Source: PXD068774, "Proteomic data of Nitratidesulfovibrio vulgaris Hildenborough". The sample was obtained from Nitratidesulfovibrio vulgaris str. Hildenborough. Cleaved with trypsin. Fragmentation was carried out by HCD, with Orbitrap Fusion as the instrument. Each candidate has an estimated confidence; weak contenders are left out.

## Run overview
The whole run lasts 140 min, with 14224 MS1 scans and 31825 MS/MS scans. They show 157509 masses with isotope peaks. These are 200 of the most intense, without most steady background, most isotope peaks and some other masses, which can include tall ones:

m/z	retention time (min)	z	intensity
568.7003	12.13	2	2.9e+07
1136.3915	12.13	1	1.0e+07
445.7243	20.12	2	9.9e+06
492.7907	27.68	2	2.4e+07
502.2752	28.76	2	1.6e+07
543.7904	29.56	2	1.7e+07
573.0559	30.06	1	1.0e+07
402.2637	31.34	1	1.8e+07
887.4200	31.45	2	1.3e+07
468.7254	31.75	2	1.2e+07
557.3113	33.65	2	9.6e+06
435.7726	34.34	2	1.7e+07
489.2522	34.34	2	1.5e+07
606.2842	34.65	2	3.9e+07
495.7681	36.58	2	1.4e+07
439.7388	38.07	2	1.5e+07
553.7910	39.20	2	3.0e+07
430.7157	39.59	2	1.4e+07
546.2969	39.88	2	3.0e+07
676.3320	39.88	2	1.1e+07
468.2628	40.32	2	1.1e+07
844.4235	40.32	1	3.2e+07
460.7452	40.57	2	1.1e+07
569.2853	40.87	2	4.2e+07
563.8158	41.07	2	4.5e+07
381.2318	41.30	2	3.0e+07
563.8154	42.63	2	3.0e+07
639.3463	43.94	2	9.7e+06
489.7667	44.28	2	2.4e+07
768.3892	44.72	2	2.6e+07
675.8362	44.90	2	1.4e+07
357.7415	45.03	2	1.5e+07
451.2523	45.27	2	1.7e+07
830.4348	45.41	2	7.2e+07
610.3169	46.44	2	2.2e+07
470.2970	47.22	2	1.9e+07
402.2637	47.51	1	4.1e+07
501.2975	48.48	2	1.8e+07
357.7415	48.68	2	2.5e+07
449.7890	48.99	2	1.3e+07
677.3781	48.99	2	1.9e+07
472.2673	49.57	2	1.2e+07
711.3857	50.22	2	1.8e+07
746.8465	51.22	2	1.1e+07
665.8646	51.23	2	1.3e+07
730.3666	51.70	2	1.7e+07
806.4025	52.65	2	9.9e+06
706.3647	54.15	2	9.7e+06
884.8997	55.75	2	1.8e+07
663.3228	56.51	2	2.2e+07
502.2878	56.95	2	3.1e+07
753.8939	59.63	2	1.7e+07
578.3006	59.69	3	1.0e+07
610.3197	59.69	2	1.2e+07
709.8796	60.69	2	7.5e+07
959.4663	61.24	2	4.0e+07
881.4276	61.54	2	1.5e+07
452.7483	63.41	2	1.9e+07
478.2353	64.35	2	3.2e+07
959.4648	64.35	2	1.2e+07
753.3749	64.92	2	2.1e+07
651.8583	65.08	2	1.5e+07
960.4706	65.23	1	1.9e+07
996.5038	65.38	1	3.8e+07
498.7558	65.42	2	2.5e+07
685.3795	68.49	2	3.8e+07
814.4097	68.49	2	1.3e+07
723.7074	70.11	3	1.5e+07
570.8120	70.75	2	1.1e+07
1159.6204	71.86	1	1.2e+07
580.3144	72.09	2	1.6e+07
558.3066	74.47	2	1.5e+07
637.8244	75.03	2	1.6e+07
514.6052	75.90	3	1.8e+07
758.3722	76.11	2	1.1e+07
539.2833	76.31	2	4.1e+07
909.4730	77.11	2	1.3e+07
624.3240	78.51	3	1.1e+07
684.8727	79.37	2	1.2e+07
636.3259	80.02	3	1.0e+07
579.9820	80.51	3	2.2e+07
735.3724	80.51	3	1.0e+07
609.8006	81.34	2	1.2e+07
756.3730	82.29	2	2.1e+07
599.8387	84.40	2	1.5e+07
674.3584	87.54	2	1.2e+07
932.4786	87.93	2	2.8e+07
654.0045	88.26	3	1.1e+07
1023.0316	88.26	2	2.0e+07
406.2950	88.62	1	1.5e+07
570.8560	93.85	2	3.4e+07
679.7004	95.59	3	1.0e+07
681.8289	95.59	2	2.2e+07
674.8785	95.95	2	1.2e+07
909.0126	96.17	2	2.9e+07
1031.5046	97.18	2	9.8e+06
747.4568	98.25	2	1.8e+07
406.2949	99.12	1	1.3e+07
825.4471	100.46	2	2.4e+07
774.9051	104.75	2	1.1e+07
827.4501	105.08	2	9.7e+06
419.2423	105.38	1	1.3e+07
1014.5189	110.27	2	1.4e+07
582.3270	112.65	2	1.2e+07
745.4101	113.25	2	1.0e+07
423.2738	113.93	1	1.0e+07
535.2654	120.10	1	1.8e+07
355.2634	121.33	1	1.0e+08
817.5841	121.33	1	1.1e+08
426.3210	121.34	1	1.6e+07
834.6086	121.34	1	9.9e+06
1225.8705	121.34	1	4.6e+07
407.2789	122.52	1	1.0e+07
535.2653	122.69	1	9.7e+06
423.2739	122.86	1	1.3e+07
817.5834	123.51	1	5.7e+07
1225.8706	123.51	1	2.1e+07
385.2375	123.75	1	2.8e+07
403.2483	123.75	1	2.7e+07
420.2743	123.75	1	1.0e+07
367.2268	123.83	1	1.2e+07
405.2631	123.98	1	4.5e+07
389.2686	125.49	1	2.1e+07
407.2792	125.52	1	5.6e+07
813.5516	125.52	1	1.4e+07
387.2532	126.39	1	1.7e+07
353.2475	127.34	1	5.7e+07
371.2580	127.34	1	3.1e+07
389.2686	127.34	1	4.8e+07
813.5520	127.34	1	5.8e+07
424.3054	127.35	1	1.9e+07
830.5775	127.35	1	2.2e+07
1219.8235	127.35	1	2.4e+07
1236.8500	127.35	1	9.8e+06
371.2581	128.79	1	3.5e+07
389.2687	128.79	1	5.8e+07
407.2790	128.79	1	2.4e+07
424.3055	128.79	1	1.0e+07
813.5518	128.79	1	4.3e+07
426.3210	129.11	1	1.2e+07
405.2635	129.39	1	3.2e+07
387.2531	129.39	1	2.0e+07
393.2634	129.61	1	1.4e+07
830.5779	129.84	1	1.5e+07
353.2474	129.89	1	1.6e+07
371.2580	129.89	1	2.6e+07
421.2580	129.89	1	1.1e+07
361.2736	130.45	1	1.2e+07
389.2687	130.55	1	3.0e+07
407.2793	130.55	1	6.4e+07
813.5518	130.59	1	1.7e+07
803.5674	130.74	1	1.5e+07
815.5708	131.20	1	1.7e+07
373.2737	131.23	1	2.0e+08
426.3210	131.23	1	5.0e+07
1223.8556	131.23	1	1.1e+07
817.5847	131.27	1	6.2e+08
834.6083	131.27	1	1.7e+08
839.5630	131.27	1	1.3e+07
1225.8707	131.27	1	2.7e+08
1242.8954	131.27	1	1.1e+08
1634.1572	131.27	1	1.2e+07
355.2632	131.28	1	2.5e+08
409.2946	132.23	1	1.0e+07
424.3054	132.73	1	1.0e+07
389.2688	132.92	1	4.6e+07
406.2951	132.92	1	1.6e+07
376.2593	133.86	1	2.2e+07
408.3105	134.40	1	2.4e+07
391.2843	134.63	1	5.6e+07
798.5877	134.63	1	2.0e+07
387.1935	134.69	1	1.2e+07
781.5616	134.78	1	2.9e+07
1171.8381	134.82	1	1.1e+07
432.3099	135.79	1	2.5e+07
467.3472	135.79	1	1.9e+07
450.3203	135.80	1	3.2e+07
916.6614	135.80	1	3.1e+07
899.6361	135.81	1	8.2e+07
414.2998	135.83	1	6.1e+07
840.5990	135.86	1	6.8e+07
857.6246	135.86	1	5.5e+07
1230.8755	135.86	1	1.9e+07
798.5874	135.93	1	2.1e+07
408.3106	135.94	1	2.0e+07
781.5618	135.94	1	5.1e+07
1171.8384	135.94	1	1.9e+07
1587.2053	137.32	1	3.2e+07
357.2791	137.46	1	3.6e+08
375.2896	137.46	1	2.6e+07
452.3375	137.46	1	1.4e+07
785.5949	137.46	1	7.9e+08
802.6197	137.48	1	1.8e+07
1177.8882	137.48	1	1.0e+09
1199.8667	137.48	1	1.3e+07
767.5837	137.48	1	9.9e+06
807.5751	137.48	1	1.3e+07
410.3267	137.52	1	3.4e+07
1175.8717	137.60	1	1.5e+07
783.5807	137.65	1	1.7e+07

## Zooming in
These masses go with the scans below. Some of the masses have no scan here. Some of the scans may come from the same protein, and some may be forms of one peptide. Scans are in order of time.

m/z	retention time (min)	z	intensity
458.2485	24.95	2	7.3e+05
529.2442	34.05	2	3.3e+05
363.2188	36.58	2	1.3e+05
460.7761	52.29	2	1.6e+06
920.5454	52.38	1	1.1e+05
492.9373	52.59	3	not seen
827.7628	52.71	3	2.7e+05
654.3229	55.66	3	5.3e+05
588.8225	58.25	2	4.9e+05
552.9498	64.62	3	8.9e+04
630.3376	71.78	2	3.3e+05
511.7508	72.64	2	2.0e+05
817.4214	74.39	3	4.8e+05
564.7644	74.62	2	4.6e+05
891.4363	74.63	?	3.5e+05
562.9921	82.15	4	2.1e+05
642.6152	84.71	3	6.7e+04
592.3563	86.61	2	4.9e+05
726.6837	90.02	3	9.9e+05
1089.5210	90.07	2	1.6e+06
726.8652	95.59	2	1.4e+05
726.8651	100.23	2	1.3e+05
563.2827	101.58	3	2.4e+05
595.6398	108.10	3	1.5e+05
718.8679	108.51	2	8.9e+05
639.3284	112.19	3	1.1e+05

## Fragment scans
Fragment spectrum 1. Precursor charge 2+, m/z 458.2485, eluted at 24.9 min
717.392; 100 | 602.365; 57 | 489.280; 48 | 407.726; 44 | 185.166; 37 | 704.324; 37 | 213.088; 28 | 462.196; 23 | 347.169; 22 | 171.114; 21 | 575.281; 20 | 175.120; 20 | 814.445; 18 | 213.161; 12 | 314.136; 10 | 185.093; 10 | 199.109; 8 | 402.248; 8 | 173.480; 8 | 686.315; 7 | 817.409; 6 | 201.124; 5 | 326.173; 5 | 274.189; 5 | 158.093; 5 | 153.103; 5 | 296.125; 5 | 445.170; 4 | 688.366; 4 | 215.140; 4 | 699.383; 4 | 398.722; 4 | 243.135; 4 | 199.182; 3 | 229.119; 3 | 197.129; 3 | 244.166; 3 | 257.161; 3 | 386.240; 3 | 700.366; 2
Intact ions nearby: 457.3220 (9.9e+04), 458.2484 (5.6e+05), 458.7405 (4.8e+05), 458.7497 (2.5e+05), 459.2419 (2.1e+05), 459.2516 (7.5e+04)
Fragment annotation: [(175.120, "y_1 +R"), (274.189, "y_2 +V"), (402.248, "y_3 +Q"), (489.280, "y_4 +S"), (602.365, "y_5 +L"), (717.392, "y_6 +D"), (814.445, "y_7 +P"), (407.726, "y_7^2+"), (199.109, "b_2 +TP"), (314.136, "b_3 +D"), (158.093, "y_1-NH3"), (257.161, "y_2-NH3"), (699.383, "y_6-H2O"), (700.366, "y_6-NH3"), (398.722, "y_7-H2O^2+"), (296.125, "b_3-H2O"), (171.114, "a_2"), (185.093, "int. PD-CO"), (201.124, "int. LS"), (213.088, "int. PD"), (229.119, "int. DL"), (326.173, "int. PDL")]
Top hit: TPDLSQVR
Match confidence: 99%
From: Ornithine carbamoyltransferase (argF, Q72D35)

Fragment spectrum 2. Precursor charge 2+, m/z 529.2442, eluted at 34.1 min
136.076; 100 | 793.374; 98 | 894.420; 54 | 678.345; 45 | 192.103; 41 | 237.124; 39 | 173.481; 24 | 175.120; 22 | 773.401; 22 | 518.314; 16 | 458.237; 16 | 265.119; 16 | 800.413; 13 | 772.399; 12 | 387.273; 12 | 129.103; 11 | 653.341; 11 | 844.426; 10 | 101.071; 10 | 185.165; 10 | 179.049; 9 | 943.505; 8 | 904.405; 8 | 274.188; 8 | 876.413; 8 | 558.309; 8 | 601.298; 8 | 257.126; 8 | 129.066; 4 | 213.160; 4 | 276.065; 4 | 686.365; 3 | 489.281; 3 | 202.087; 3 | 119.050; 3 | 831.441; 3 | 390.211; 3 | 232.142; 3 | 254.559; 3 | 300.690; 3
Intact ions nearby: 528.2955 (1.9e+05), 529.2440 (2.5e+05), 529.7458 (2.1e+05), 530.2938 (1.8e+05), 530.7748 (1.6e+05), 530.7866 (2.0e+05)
Fragment annotation: [(175.120, "y_1 +R"), (274.188, "y_2 +V"), (387.273, "y_3 +I"), (518.314, "y_4 +M"), (678.345, "y_5 +C(+57.02)"), (793.374, "y_6 +D"), (894.420, "y_7 +T"), (265.119, "b_2 +YT"), (876.413, "y_7-H2O"), (237.124, "a_2"), (185.165, "int. IV-CO"), (213.160, "int. IV"), (276.065, "int. DC(+57.02)"), (136.076, "imm. Y")]
Top hit: YTDC(+57.02)MIVR
Match confidence: 99%
From: Ornithine carbamoyltransferase (argF, Q72D35)

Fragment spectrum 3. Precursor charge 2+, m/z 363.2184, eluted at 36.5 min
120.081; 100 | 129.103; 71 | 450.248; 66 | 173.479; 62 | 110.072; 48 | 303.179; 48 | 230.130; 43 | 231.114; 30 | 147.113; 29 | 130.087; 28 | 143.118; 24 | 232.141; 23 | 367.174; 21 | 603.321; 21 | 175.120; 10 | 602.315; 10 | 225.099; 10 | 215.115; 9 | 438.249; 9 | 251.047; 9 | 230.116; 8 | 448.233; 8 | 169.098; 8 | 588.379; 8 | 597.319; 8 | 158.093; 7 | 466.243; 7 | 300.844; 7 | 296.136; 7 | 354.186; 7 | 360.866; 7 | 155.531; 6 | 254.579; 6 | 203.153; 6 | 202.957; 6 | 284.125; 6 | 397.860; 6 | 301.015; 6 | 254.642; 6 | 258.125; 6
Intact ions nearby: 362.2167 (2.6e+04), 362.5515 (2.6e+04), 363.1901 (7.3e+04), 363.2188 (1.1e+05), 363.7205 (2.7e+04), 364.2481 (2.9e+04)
Fragment annotation: [(147.113, "y_1 +K"), (588.379, "y_6"), (225.099, "b_2 +HS"), (296.136, "b_3 +A"), (367.174, "b_4 +A"), (466.243, "b_5 +V"), (129.103, "y_1-H2O"), (130.087, "y_1-NH3"), (448.233, "b_5-H2O"), (438.249, "a_5"), (230.116, "int. SAA"), (110.072, "imm. H")]
Top hit: HSAAVLK
Match confidence: 99%
From: Glycosyl transferase, group 2 family protein (DVU_2059, Q72AD8)

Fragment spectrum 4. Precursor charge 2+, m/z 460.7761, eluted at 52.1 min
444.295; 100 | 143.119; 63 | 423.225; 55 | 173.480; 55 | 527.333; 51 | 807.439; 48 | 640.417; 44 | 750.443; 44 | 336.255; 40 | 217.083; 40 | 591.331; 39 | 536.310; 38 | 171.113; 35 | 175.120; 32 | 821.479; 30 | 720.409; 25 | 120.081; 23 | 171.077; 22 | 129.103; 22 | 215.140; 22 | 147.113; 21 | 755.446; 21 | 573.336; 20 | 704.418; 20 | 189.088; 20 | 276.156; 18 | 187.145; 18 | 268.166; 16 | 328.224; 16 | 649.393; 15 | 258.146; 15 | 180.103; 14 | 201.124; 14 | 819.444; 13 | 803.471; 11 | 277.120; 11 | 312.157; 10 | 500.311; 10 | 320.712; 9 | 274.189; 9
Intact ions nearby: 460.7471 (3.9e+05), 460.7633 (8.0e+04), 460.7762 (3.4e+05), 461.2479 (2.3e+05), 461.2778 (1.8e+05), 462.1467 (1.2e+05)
Fragment annotation: [(147.113, "y_1 +K"), (276.156, "y_2 +E"), (423.225, "y_3 +F"), (536.310, "y_4 +I"), (649.393, "y_5 +L"), (750.443, "y_6 +T"), (821.479, "y_7 +A"), (171.113, "b_2 +VA"), (129.103, "y_1-H2O"), (258.146, "y_2-H2O"), (803.471, "y_7-H2O"), (143.119, "a_2"), (328.224, "int. TLI"), (120.081, "imm. F")]
Top hit: VATLIFEK
Match confidence: 99%
From: Ornithine carbamoyltransferase (argF, Q72D35)
Probable co-eluting peptide: TDLM(+15.99)GLVR, charge 2, m/z 460.75; its peaks: y_1 175.120, b_2 217.083, y_2 274.189, y_4 444.295, y_5 591.331, y_6 704.418, y_7 819.444

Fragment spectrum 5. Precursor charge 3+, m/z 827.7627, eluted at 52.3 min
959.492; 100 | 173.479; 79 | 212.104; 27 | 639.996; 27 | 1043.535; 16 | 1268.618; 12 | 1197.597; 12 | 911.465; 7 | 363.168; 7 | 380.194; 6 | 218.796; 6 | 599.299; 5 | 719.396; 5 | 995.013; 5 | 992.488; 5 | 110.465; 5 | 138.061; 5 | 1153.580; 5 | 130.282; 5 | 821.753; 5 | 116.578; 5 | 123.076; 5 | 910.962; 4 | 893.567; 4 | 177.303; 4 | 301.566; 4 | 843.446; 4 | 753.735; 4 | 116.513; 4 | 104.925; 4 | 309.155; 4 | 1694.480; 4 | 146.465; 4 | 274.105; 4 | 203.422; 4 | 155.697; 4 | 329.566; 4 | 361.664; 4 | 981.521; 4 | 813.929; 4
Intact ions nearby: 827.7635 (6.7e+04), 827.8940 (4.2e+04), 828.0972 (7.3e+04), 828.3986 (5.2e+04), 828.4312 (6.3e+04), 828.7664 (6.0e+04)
Fragment annotation: [(843.446, "y_7"), (1197.597, "y_11"), (599.299, "y_11^2+"), (1268.618, "y_12 +A"), (910.962, "y_18^2+"), (959.492, "y_19^2+ +P"), (995.013, "y_20^2+ +A"), (1043.535, "y_21^2+ +P"), (821.753, "p-H2O^3+"), (309.155, "int. PNP"), (380.194, "int. APNP"), (911.465, "y_18^2+ 13C")]
Top hit: LAPNPAPPAVADVAPDAAKGEEPQR
Match confidence: 90%
From: Formate dehydrogenase accessory protein FdhD, putative (DVU_0578, Q72EK0)

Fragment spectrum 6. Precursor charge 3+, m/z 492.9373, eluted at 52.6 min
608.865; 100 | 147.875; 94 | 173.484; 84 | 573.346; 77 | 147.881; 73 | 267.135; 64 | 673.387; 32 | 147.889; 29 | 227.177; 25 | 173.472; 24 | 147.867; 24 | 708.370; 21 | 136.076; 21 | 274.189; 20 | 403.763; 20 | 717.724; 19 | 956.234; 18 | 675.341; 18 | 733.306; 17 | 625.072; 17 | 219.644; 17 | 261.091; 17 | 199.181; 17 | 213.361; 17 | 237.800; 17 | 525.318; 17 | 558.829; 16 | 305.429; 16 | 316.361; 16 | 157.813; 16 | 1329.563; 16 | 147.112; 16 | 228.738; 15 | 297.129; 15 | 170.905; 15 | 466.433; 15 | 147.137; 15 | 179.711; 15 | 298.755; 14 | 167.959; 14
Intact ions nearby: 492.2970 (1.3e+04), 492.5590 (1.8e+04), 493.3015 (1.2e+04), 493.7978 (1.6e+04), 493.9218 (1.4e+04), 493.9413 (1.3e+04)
Fragment annotation: [(274.189, "y_2 +VR"), (573.346, "y_10^2+"), (608.865, "y_11^2+ +A"), (673.387, "y_12^2+ +E"), (261.091, "b_2 +ME")]
Top hit: MEAPPVPRPVEVR
Match confidence: 90%
From: Formate dehydrogenase accessory protein FdhD, putative (DVU_0578, Q72EK0)

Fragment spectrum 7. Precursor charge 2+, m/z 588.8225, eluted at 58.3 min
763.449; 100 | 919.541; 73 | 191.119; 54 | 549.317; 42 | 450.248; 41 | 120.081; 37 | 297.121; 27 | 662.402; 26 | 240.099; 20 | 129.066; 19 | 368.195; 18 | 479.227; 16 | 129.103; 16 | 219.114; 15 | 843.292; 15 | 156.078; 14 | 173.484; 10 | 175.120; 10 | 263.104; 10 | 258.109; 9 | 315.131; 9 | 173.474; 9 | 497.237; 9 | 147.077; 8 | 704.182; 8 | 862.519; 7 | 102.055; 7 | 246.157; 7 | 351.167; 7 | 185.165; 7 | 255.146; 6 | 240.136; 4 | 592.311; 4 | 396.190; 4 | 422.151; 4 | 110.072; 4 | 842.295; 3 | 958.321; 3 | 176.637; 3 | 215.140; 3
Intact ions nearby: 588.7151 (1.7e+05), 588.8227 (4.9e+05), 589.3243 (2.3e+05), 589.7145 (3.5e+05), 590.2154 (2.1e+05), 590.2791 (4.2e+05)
Fragment annotation: [(175.120, "y_1 +R"), (246.157, "y_2 +A"), (450.248, "y_4 +GF"), (549.317, "y_5 +V"), (662.402, "y_6 +L"), (763.449, "y_7 +T"), (862.519, "y_8 +V"), (919.541, "y_9 +G"), (258.109, "b_2 +EQ"), (315.131, "b_3 +G"), (240.099, "b_2-H2O"), (297.121, "b_3-H2O"), (396.190, "b_4-H2O"), (497.237, "b_5-H2O"), (102.055, "a_1"), (191.119, "int. FA-CO"), (215.140, "int. TL"), (219.114, "int. FA"), (120.081, "imm. F")]
Top hit: EQGVTLVGFAR
Match confidence: 99%
From: Formate dehydrogenase accessory protein FdhD, putative (DVU_0578, Q72EK0)

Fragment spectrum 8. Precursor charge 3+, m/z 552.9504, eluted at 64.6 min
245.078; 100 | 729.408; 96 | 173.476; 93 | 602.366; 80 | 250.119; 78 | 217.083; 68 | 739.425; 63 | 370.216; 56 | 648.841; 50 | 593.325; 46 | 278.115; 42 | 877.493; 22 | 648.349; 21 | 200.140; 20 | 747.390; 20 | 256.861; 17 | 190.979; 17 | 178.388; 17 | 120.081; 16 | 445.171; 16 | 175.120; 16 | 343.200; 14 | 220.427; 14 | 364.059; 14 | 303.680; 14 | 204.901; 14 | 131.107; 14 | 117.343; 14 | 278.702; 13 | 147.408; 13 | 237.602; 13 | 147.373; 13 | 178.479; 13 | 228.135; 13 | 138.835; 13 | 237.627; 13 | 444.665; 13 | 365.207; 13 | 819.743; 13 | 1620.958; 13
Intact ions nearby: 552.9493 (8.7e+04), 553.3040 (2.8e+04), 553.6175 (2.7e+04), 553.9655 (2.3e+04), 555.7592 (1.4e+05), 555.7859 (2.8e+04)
Fragment annotation: [(175.120, "y_1 +R"), (602.366, "y_6"), (739.425, "y_7 +H"), (370.216, "y_7^2+"), (593.325, "y_11^2+"), (245.078, "b_2 +DE"), (648.349, "y_12-H2O^2+"), (648.841, "y_12-NH3^2+"), (217.083, "a_2"), (200.140, "int. VQ-CO"), (228.135, "int. VQ"), (120.081, "imm. F")]
Top hit: DEVQAFDLHGTAVVR
Match confidence: 90%
From: Glycosyl transferase, group 2 family protein (DVU_2059, Q72AD8)

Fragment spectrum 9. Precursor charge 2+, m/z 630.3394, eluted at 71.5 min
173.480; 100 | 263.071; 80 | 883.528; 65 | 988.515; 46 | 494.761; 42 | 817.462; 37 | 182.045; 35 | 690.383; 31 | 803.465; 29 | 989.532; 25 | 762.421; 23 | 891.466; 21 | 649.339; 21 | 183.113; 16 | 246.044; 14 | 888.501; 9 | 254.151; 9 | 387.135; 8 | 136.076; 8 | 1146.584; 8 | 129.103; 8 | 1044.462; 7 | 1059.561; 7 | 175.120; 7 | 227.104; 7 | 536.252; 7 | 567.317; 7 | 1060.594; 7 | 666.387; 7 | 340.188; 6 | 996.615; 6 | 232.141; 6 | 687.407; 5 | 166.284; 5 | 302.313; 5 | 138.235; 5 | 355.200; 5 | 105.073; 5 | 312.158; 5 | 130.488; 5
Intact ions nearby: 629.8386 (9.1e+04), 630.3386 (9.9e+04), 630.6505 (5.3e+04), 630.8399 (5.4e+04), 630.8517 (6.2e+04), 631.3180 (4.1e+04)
Fragment annotation: [(175.120, "y_1 +R"), (536.252, "y_4 +ETM"), (649.339, "y_5 +L"), (762.421, "y_6 +L"), (891.466, "y_7 +E"), (988.515, "y_8 +P"), (494.761, "y_8^2+"), (1059.561, "y_9 +A"), (1146.584, "y_10 +S"), (183.113, "b_2-H2O"), (254.151, "b_3-H2O"), (340.188, "int. PEL")]
Top hit: LSAPELLETMR
Match confidence: 99%
From: Formate dehydrogenase accessory protein FdhD, putative (DVU_0578, Q72EK0)

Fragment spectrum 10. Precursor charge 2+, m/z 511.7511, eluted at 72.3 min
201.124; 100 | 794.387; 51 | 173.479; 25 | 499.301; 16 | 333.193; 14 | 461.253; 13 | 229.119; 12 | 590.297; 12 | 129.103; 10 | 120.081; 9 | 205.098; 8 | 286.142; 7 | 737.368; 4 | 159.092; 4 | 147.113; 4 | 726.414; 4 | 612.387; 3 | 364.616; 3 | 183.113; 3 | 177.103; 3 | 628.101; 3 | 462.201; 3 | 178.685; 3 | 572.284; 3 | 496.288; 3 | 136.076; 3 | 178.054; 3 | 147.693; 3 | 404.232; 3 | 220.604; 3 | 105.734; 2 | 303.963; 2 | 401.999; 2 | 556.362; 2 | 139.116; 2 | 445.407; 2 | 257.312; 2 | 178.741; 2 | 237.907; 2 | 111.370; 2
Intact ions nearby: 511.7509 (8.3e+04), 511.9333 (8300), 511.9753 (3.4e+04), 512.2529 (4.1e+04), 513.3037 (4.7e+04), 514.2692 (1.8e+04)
Fragment annotation: [(147.113, "y_1 +K"), (333.193, "y_2 +W"), (404.232, "y_3 +A"), (461.253, "y_4 +G"), (590.297, "y_5 +E"), (737.368, "y_6 +F"), (794.387, "y_7 +G"), (229.119, "b_2 +DL"), (286.142, "b_3 +G"), (129.103, "y_1-H2O"), (572.284, "y_5-H2O"), (201.124, "a_2"), (177.103, "int. GF-CO"), (205.098, "int. GF"), (120.081, "imm. F"), (159.092, "imm. W")]
Top hit: DLGFEGAWK
Match confidence: 99%
From: Ornithine carbamoyltransferase (argF, Q72D35)

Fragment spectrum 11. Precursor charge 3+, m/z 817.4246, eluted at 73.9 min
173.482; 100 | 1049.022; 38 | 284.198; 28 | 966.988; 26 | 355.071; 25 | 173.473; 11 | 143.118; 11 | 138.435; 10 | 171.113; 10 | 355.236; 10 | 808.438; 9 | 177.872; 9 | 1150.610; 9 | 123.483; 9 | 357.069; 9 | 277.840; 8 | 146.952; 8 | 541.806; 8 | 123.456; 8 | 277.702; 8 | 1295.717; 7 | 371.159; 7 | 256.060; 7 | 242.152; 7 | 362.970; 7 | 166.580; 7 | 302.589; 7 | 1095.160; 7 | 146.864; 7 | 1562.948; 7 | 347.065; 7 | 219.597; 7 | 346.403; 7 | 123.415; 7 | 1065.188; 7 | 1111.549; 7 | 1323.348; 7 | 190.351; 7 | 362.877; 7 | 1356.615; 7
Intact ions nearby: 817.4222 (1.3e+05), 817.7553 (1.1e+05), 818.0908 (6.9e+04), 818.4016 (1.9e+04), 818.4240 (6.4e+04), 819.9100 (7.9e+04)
Fragment annotation: [(541.806, "y_11^2+"), (1295.717, "y_14 +GGV"), (966.988, "y_20^2+"), (171.113, "b_2 +AV"), (284.198, "b_3 +I"), (355.236, "b_4 +A"), (143.118, "a_2")]
Top hit: AVIAYGTC(+57.02)ATFGGVQAAKPNPTGAK
Match confidence: 90%
From: Periplasmic [NiFe] hydrogenase small subunit 1 (hynB1, Q06173)

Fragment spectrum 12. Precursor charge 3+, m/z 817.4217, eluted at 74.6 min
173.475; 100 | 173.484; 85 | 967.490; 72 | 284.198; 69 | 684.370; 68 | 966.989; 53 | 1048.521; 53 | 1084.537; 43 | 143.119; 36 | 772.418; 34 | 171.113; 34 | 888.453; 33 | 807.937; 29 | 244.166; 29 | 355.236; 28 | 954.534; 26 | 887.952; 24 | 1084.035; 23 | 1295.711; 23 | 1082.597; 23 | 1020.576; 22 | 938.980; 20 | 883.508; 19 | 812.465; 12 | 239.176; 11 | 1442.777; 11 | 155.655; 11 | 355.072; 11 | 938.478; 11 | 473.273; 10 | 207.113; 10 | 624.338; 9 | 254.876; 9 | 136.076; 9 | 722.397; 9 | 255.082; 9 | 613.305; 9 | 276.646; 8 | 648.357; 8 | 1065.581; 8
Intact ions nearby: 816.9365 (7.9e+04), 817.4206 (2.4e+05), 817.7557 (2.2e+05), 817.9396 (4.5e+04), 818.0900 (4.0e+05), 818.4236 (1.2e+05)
The same precursor as scan 11. The peaks in common include scan 11's b_2, b_3, b_4, y_14 and y_20^2+.
Fragment annotation: [(473.273, "y_5"), (684.370, "y_7 +PN"), (812.465, "y_8 +K"), (883.508, "y_9 +A"), (954.534, "y_10 +A"), (1082.597, "y_11 +Q"), (1295.711, "y_14 +GGV"), (648.357, "y_14^2+"), (1442.777, "y_15 +F"), (772.418, "y_16^2+ +T"), (807.937, "y_17^2+ +A"), (887.952, "y_18^2+ +C(+57.02)"), (938.478, "y_19^2+ +T"), (966.989, "y_20^2+ +G"), (1048.521, "y_21^2+ +Y"), (1084.035, "y_22^2+ +A"), (171.113, "b_2 +AV"), (284.198, "b_3 +I"), (355.236, "b_4 +A"), (1065.581, "y_11-NH3"), (143.119, "a_2"), (136.076, "imm. Y"), (888.453, "y_18^2+ 13C"), (938.980, "y_19^2+ 13C"), (967.490, "y_20^2+ 13C"), (1084.537, "y_22^2+ 13C")]
Top hit: AVIAYGTC(+57.02)ATFGGVQAAKPNPTGAK
Match confidence: 99%
From: Periplasmic [NiFe] hydrogenase small subunit 1 (hynB1, Q06173)

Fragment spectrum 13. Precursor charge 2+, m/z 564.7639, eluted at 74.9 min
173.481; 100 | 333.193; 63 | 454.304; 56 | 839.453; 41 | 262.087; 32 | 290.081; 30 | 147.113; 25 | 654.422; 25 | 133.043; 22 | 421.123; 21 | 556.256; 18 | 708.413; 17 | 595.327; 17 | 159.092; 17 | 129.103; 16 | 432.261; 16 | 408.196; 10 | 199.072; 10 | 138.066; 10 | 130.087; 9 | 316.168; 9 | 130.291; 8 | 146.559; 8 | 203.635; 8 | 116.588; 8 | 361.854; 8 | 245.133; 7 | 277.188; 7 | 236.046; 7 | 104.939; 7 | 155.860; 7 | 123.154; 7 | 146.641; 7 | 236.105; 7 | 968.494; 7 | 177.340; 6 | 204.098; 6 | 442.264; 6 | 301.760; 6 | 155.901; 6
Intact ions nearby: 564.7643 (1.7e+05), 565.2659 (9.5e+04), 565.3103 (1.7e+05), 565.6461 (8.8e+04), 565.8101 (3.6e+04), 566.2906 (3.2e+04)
Fragment annotation: [(147.113, "y_1 +K"), (333.193, "y_2 +W"), (432.261, "y_3 +V"), (595.327, "y_4 +Y"), (708.413, "y_5 +L"), (839.453, "y_6 +M"), (968.494, "y_7 +E"), (290.081, "b_2 +C(+57.02)E"), (421.123, "b_3 +M"), (129.103, "y_1-H2O"), (130.087, "y_1-NH3"), (316.168, "y_2-NH3"), (133.043, "a_1"), (262.087, "a_2"), (556.256, "p-NH3^2+"), (245.133, "int. ML"), (408.196, "int. MLY"), (159.092, "imm. W")]
Top hit: C(+57.02)EMLYVWK
Match confidence: 99%
From: Glycosyl transferase, group 2 family protein (DVU_2059, Q72AD8)

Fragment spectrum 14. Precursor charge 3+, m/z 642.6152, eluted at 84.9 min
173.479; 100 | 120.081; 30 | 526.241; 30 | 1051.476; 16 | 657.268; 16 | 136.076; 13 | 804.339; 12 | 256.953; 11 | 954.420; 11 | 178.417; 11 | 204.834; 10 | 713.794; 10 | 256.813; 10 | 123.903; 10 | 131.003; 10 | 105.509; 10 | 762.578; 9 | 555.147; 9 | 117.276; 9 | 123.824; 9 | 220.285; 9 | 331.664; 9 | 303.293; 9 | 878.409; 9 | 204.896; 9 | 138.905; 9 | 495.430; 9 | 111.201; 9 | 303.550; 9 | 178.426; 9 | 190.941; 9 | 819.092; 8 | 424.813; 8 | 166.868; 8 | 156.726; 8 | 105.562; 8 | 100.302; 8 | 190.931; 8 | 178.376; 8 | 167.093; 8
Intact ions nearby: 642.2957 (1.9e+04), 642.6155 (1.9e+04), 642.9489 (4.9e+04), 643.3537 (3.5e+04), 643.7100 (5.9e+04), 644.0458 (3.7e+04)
Fragment annotation: [(954.420, "y_8"), (1051.476, "y_9 +P"), (526.241, "y_9^2+"), (657.268, "b_6"), (804.339, "b_7 +F"), (120.081, "imm. F")]
Top hit: HFDAGEFAPSFESEEAR
Match confidence: 90%
From: Periplasmic [NiFe] hydrogenase small subunit 1 (hynB1, Q06173)

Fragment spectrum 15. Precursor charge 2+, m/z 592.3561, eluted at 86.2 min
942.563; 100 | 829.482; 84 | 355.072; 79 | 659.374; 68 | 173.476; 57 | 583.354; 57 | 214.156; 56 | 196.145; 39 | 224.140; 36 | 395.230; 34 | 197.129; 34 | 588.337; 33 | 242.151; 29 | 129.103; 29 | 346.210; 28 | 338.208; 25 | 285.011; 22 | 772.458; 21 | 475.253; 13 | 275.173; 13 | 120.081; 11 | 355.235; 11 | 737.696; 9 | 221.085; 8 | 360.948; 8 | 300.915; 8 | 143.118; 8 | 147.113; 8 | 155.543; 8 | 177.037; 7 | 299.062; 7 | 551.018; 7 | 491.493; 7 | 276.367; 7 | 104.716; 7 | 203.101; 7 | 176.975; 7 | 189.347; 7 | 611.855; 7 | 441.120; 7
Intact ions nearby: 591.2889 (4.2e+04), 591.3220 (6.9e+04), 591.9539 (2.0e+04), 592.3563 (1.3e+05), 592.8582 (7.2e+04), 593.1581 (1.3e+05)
Fragment annotation: [(147.113, "y_1 +K"), (275.173, "y_3 +GA"), (346.210, "y_4 +A"), (475.253, "y_5 +E"), (588.337, "y_6 +L"), (659.374, "y_7 +A"), (772.458, "y_8 +L"), (829.482, "y_9 +G"), (942.563, "y_10 +L"), (242.151, "b_2 +QL"), (355.235, "b_3 +L"), (129.103, "y_1-H2O"), (224.140, "b_2-H2O"), (338.208, "b_3-NH3"), (395.230, "b_4-NH3"), (214.156, "a_2"), (583.354, "p-H2O^2+")]
Top hit: QLLGLALEAGAK
Match confidence: 99%
From: Ornithine carbamoyltransferase (argF, Q72D35)

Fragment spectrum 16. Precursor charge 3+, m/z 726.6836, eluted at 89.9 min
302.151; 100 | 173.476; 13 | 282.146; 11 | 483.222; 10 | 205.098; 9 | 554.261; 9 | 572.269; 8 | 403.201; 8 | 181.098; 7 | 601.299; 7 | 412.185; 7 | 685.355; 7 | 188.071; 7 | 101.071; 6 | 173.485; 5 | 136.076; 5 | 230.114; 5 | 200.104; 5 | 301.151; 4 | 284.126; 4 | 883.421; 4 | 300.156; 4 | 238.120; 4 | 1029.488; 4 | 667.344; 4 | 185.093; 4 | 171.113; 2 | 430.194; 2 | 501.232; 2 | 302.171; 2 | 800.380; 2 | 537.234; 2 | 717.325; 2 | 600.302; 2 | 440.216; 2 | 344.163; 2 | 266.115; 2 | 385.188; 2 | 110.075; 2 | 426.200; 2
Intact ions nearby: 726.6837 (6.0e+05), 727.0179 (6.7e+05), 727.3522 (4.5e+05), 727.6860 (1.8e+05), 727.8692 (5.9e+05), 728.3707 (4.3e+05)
Fragment annotation: [(205.098, "y_1 +W"), (302.151, "y_2 +P"), (403.201, "y_3 +T"), (601.299, "y_5 +PT"), (430.194, "b_4"), (501.232, "b_5 +A"), (572.269, "b_6 +A"), (685.355, "b_7 +L"), (800.380, "b_8 +D"), (1029.488, "b_10 +TQ"), (385.188, "y_3-H2O"), (284.126, "b_3-H2O"), (412.185, "b_4-H2O"), (483.222, "b_5-H2O"), (554.261, "b_6-H2O"), (667.344, "b_7-H2O"), (883.421, "b_9-H2O"), (171.113, "int. LG"), (200.104, "int. AQ"), (230.114, "int. TQ"), (300.156, "int. ALD"), (301.151, "int. TAQ"), (101.071, "imm. Q"), (136.076, "imm. Y")]
Top hit: ETAQAALDTQLGSQYPTTPW
Match confidence: 99%
From: Glycosyl transferase, group 2 family protein (DVU_2059, Q72AD8)

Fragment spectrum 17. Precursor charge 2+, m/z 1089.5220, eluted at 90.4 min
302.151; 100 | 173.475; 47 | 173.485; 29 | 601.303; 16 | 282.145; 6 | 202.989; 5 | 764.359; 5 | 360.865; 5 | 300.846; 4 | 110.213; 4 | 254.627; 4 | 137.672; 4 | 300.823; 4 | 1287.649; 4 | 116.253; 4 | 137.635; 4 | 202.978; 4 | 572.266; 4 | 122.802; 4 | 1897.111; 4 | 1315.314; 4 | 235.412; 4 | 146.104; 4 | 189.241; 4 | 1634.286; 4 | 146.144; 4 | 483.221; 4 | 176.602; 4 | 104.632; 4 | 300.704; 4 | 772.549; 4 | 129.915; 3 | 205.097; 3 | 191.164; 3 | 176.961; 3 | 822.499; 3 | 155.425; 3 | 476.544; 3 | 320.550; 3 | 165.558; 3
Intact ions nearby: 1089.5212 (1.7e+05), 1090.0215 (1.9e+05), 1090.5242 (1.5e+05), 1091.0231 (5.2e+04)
The same neutral mass as scan 16, at another charge. Shared peaks include scan 16's b_6, y_1, y_2 and y_5.
Fragment annotation: [(205.097, "y_1 +W"), (302.151, "y_2 +P"), (601.303, "y_5 +PTT"), (764.359, "y_6 +Y"), (572.266, "b_6"), (483.221, "b_5-H2O")]
Top hit: ETAQAALDTQLGSQYPTTPW
Match confidence: 90%
From: Glycosyl transferase, group 2 family protein (DVU_2059, Q72AD8)

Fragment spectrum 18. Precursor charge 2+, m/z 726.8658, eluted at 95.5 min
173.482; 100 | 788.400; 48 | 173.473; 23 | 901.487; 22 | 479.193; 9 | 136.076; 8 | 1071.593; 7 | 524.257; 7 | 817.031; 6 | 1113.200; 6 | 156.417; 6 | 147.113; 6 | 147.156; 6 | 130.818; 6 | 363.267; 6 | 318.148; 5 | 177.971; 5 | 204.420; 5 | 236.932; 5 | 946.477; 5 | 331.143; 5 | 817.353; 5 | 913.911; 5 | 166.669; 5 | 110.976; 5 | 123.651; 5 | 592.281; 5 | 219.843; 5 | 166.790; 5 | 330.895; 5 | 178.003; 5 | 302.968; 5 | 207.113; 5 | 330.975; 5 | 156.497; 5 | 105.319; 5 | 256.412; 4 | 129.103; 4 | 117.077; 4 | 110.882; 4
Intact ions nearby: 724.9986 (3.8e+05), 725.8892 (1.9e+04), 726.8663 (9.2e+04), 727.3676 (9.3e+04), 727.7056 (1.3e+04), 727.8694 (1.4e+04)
Fragment annotation: [(147.113, "y_1 +K"), (479.193, "y_4 +GC(+57.02)D"), (592.281, "y_5 +I"), (788.400, "y_7 +PV"), (901.487, "y_8 +L"), (1071.593, "y_10 +GL"), (129.103, "y_1-H2O"), (318.148, "b_3-CH4SO"), (207.113, "a_2"), (331.143, "int. IGC(+57.02)"), (136.076, "imm. Y")]
Top hit: YAM(+15.99)GLLPVIGC(+57.02)DK
Match confidence: 99%
From: Glycosyl transferase, group 2 family protein (DVU_2059, Q72AD8)

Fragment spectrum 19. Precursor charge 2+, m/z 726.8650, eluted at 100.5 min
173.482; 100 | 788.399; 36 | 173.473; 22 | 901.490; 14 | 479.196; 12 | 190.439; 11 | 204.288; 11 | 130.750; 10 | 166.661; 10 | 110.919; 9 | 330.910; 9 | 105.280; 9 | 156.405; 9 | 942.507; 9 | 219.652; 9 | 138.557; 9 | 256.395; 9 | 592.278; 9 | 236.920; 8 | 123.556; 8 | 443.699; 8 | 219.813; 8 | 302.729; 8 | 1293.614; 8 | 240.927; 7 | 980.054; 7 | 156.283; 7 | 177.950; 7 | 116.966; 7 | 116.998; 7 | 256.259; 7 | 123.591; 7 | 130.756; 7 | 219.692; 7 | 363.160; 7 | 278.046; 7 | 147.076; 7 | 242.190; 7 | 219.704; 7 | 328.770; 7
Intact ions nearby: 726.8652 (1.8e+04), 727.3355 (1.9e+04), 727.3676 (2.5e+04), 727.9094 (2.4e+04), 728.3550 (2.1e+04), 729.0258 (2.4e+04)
Same precursor as scan 18, but 5 min later. Shared peaks include that scan's y_4, y_5, y_7 and y_8.
Fragment annotation: [(479.196, "y_4"), (592.278, "y_5 +I"), (788.399, "y_7 +PV"), (901.490, "y_8 +L")]
Top hit: YAM(+15.99)GLLPVIGC(+57.02)DK
Match confidence: 90%
From: Glycosyl transferase, group 2 family protein (DVU_2059, Q72AD8)

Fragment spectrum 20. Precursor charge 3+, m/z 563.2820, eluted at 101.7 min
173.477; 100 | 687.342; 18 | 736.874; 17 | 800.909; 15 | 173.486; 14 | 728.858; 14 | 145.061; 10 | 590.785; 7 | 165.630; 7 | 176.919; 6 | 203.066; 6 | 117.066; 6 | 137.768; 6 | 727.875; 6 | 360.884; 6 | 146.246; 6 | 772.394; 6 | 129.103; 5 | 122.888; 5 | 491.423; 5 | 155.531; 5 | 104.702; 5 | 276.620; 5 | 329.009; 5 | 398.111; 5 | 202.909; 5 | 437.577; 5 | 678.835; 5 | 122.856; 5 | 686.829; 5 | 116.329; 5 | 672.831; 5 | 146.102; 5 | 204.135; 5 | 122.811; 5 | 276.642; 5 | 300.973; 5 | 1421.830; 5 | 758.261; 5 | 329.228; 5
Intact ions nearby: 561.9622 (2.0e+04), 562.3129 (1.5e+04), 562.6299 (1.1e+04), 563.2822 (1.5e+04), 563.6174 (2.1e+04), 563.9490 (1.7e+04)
Fragment annotation: no ion series assigned
Top hit: no peptide assigned

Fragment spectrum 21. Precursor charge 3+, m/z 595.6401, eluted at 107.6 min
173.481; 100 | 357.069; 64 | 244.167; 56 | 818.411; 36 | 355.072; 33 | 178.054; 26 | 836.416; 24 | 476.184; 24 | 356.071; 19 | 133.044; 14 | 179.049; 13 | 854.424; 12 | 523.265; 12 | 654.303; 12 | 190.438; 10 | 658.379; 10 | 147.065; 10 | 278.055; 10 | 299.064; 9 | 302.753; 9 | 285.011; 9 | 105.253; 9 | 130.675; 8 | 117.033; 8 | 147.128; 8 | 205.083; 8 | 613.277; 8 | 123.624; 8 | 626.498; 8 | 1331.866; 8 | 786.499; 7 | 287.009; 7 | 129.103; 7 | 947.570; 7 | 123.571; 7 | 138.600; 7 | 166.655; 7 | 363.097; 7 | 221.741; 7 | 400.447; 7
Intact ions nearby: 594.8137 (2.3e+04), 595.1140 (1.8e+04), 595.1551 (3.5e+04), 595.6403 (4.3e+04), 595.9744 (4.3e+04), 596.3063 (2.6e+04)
Fragment annotation: [(244.167, "y_2 +PK"), (658.379, "y_6"), (818.411, "y_7 +C(+57.02)"), (523.265, "b_5"), (654.303, "b_6 +M"), (854.424, "b_8 +LS"), (129.103, "y_1-H2O"), (836.416, "b_8-H2O"), (363.097, "int. C(+57.02)SD"), (476.184, "int. IC(+57.02)SD"), (133.044, "imm. C(cam)")]
Top hit: VANHTMLSIC(+57.02)SDIVPK
Match confidence: 90%
From: Periplasmic [NiFe] hydrogenase small subunit 1 (hynB1, Q06173)

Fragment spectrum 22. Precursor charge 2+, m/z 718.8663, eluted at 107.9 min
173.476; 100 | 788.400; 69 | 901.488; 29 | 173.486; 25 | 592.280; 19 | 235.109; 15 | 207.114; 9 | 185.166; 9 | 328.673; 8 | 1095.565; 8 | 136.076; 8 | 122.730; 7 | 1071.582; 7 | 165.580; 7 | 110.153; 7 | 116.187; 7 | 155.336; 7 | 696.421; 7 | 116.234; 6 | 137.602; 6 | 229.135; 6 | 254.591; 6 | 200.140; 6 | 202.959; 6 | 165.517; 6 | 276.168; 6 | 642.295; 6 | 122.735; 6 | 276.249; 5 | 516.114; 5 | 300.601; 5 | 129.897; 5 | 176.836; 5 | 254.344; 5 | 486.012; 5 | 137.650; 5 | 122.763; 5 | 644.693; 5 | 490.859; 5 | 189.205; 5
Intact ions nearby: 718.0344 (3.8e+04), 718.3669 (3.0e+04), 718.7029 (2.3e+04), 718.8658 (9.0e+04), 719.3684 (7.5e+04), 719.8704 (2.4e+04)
Relative to scan 19, the neutral mass is about 16.00 Da lighter. Recurring here: that scan's y_5, y_7 and y_8.
Fragment annotation: [(592.280, "y_5"), (788.400, "y_7 +PV"), (901.488, "y_8 +L"), (1071.582, "y_10 +GL"), (235.109, "b_2 +YA"), (207.114, "a_2"), (642.295, "int. PVIGC(+57.02)D"), (136.076, "imm. Y")]
Top hit: YAMGLLPVIGC(+57.02)DK
Match confidence: 90%
From: Glycosyl transferase, group 2 family protein (DVU_2059, Q72AD8)

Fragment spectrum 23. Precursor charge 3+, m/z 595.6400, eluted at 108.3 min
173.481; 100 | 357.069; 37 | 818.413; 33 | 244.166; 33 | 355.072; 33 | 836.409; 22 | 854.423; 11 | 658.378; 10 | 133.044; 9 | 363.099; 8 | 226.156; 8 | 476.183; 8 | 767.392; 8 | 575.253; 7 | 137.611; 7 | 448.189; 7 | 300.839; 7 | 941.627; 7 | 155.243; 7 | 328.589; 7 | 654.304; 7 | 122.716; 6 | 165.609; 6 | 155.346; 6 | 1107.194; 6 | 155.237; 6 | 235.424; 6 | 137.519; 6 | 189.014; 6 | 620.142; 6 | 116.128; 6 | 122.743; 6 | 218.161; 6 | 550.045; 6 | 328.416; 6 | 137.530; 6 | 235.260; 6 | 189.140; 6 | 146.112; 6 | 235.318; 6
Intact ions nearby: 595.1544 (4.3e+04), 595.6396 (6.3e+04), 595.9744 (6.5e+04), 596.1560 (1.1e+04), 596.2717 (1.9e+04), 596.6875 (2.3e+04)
The same precursor as scan 21. The peaks in common include that scan's b_6, b_8, y_2, y_6 and y_7.
Fragment annotation: [(244.166, "y_2 +PK"), (658.378, "y_6"), (818.413, "y_7 +C(+57.02)"), (654.304, "b_6"), (767.392, "b_7 +L"), (854.423, "b_8 +S"), (226.156, "y_2-H2O"), (836.409, "b_8-H2O"), (363.099, "int. C(+57.02)SD"), (448.189, "int. SIC(+57.02)S"), (476.183, "int. IC(+57.02)SD"), (133.044, "imm. C(cam)")]
Top hit: VANHTMLSIC(+57.02)SDIVPK
Match confidence: 90%
From: Periplasmic [NiFe] hydrogenase small subunit 1 (hynB1, Q06173)

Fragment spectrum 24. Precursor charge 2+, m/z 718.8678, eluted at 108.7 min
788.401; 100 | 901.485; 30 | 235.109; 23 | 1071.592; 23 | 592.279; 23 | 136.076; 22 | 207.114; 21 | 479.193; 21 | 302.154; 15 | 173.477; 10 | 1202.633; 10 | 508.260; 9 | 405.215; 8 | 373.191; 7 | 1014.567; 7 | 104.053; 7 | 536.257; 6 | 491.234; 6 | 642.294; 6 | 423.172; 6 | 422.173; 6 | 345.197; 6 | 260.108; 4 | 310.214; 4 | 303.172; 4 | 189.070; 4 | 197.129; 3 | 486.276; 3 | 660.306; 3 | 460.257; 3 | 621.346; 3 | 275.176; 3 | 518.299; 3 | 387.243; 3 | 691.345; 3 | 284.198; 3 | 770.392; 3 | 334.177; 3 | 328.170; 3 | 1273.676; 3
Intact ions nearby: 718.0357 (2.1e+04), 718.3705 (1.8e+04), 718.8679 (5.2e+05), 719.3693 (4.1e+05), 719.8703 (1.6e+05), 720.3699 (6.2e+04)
The same precursor as scan 22. Recurring here: scan 22's b_2, y_5, y_7, y_8 and y_10.
Fragment annotation: [(422.173, "y_3 +C(+57.02)DK"), (479.193, "y_4 +G"), (592.279, "y_5 +I"), (691.345, "y_6 +V"), (788.401, "y_7 +P"), (901.485, "y_8 +L"), (1014.567, "y_9 +L"), (1071.592, "y_10 +G"), (1202.633, "y_11 +M"), (1273.676, "y_12 +A"), (235.109, "b_2 +YA"), (423.172, "b_4 +MG"), (536.257, "b_5 +L"), (770.392, "y_7-H2O"), (207.114, "a_2"), (508.260, "a_5"), (189.070, "int. MG"), (197.129, "int. PV"), (260.108, "int. AMG"), (284.198, "int. GLL"), (302.154, "int. MGL"), (310.214, "int. LPV"), (373.191, "int. AMGL"), (642.294, "int. PVIGC(+57.02)D"), (104.053, "imm. M"), (136.076, "imm. Y")]
Top hit: YAMGLLPVIGC(+57.02)DK
Match confidence: 99%
From: Glycosyl transferase, group 2 family protein (DVU_2059, Q72AD8)

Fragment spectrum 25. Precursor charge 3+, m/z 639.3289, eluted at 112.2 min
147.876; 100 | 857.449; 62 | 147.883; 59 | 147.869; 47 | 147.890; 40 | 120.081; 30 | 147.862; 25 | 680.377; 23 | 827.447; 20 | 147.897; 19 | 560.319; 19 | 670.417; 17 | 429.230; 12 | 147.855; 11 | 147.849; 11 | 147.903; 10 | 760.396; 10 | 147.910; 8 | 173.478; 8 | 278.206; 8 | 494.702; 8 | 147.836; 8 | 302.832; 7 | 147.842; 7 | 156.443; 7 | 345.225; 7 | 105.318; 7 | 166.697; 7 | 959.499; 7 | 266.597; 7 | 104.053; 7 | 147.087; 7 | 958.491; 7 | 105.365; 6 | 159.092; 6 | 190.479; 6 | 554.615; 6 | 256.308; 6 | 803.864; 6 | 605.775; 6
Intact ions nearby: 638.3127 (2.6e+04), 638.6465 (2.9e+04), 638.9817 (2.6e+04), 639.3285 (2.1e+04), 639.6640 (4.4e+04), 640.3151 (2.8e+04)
Fragment annotation: [(345.225, "y_3 +LGR"), (560.319, "y_5 +SQ"), (760.396, "y_7 +AE"), (857.449, "y_8 +P"), (429.230, "y_8^2+"), (680.377, "b_7"), (827.447, "b_8 +F"), (958.491, "b_9 +M"), (104.053, "imm. M"), (120.081, "imm. F"), (959.499, "b_9 13C")]
Top hit: HLGGTTIFMTPAESQLGR
Match confidence: 90%
From: Ornithine carbamoyltransferase (argF, Q72D35)

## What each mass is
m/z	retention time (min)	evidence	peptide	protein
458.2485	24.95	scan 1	TPDLSQVR	argF
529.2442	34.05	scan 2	YTDC(+57.02)MIVR	argF
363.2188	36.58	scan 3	HSAAVLK	Glycosyl transferase, group 2 family protein (Q72AD8)
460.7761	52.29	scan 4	VATLIFEK	argF
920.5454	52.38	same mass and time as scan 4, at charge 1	VATLIFEK	argF
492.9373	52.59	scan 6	MEAPPVPRPVEVR	Formate dehydrogenase accessory protein FdhD, putative (Q72EK0)
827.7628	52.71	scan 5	LAPNPAPPAVADVAPDAAKGEEPQR	Formate dehydrogenase accessory protein FdhD, putative (Q72EK0)
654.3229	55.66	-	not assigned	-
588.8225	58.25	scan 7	EQGVTLVGFAR	Formate dehydrogenase accessory protein FdhD, putative (Q72EK0)
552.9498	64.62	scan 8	DEVQAFDLHGTAVVR	Glycosyl transferase, group 2 family protein (Q72AD8)
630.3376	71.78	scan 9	LSAPELLETMR	Formate dehydrogenase accessory protein FdhD, putative (Q72EK0)
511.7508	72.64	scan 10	DLGFEGAWK	argF
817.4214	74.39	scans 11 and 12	AVIAYGTC(+57.02)ATFGGVQAAKPNPTGAK	hynB1
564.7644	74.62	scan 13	C(+57.02)EMLYVWK	Glycosyl transferase, group 2 family protein (Q72AD8)
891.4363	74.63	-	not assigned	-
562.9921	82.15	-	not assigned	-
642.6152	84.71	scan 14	HFDAGEFAPSFESEEAR	hynB1
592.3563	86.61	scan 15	QLLGLALEAGAK	argF
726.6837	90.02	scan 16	ETAQAALDTQLGSQYPTTPW	Glycosyl transferase, group 2 family protein (Q72AD8)
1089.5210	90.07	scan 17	ETAQAALDTQLGSQYPTTPW	Glycosyl transferase, group 2 family protein (Q72AD8)
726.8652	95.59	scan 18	YAM(+15.99)GLLPVIGC(+57.02)DK	Glycosyl transferase, group 2 family protein (Q72AD8)
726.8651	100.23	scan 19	YAM(+15.99)GLLPVIGC(+57.02)DK	Glycosyl transferase, group 2 family protein (Q72AD8)
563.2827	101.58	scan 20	not assigned	-
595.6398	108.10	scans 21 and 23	VANHTMLSIC(+57.02)SDIVPK	hynB1
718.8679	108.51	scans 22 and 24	YAMGLLPVIGC(+57.02)DK	Glycosyl transferase, group 2 family protein (Q72AD8)
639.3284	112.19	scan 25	HLGGTTIFMTPAESQLGR	argF

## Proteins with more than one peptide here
- Scans 1, 2, 4, 10, 15 and 25: 6 peptides of Ornithine carbamoyltransferase (argF, Q72D35). These scans cover residues 10-18, 40-47, 62-79, 93-100, 142-149 and 187-198 of its 300 residues.
- Scans 3, 8, 13, 16, 17, 18, 19, 22 and 24: 5 peptides of Glycosyl transferase, group 2 family protein (DVU_2059, Q72AD8). These scans cover residues 240-254, 259-266, 288-300 and 304-330 of its 330 residues.
- Scans 5, 6, 7 and 9: 4 peptides of Formate dehydrogenase accessory protein FdhD, putative (DVU_0578, Q72EK0). These scans cover residues 1-13, 93-117, 126-136 and 234-244 of its 262 residues.
- Scans 11, 12, 14, 21 and 23: 3 peptides of Periplasmic [NiFe] hydrogenase small subunit 1 (hynB1, Q06173). These scans cover residues 139-154, 157-181 and 246-262 of its 317 residues.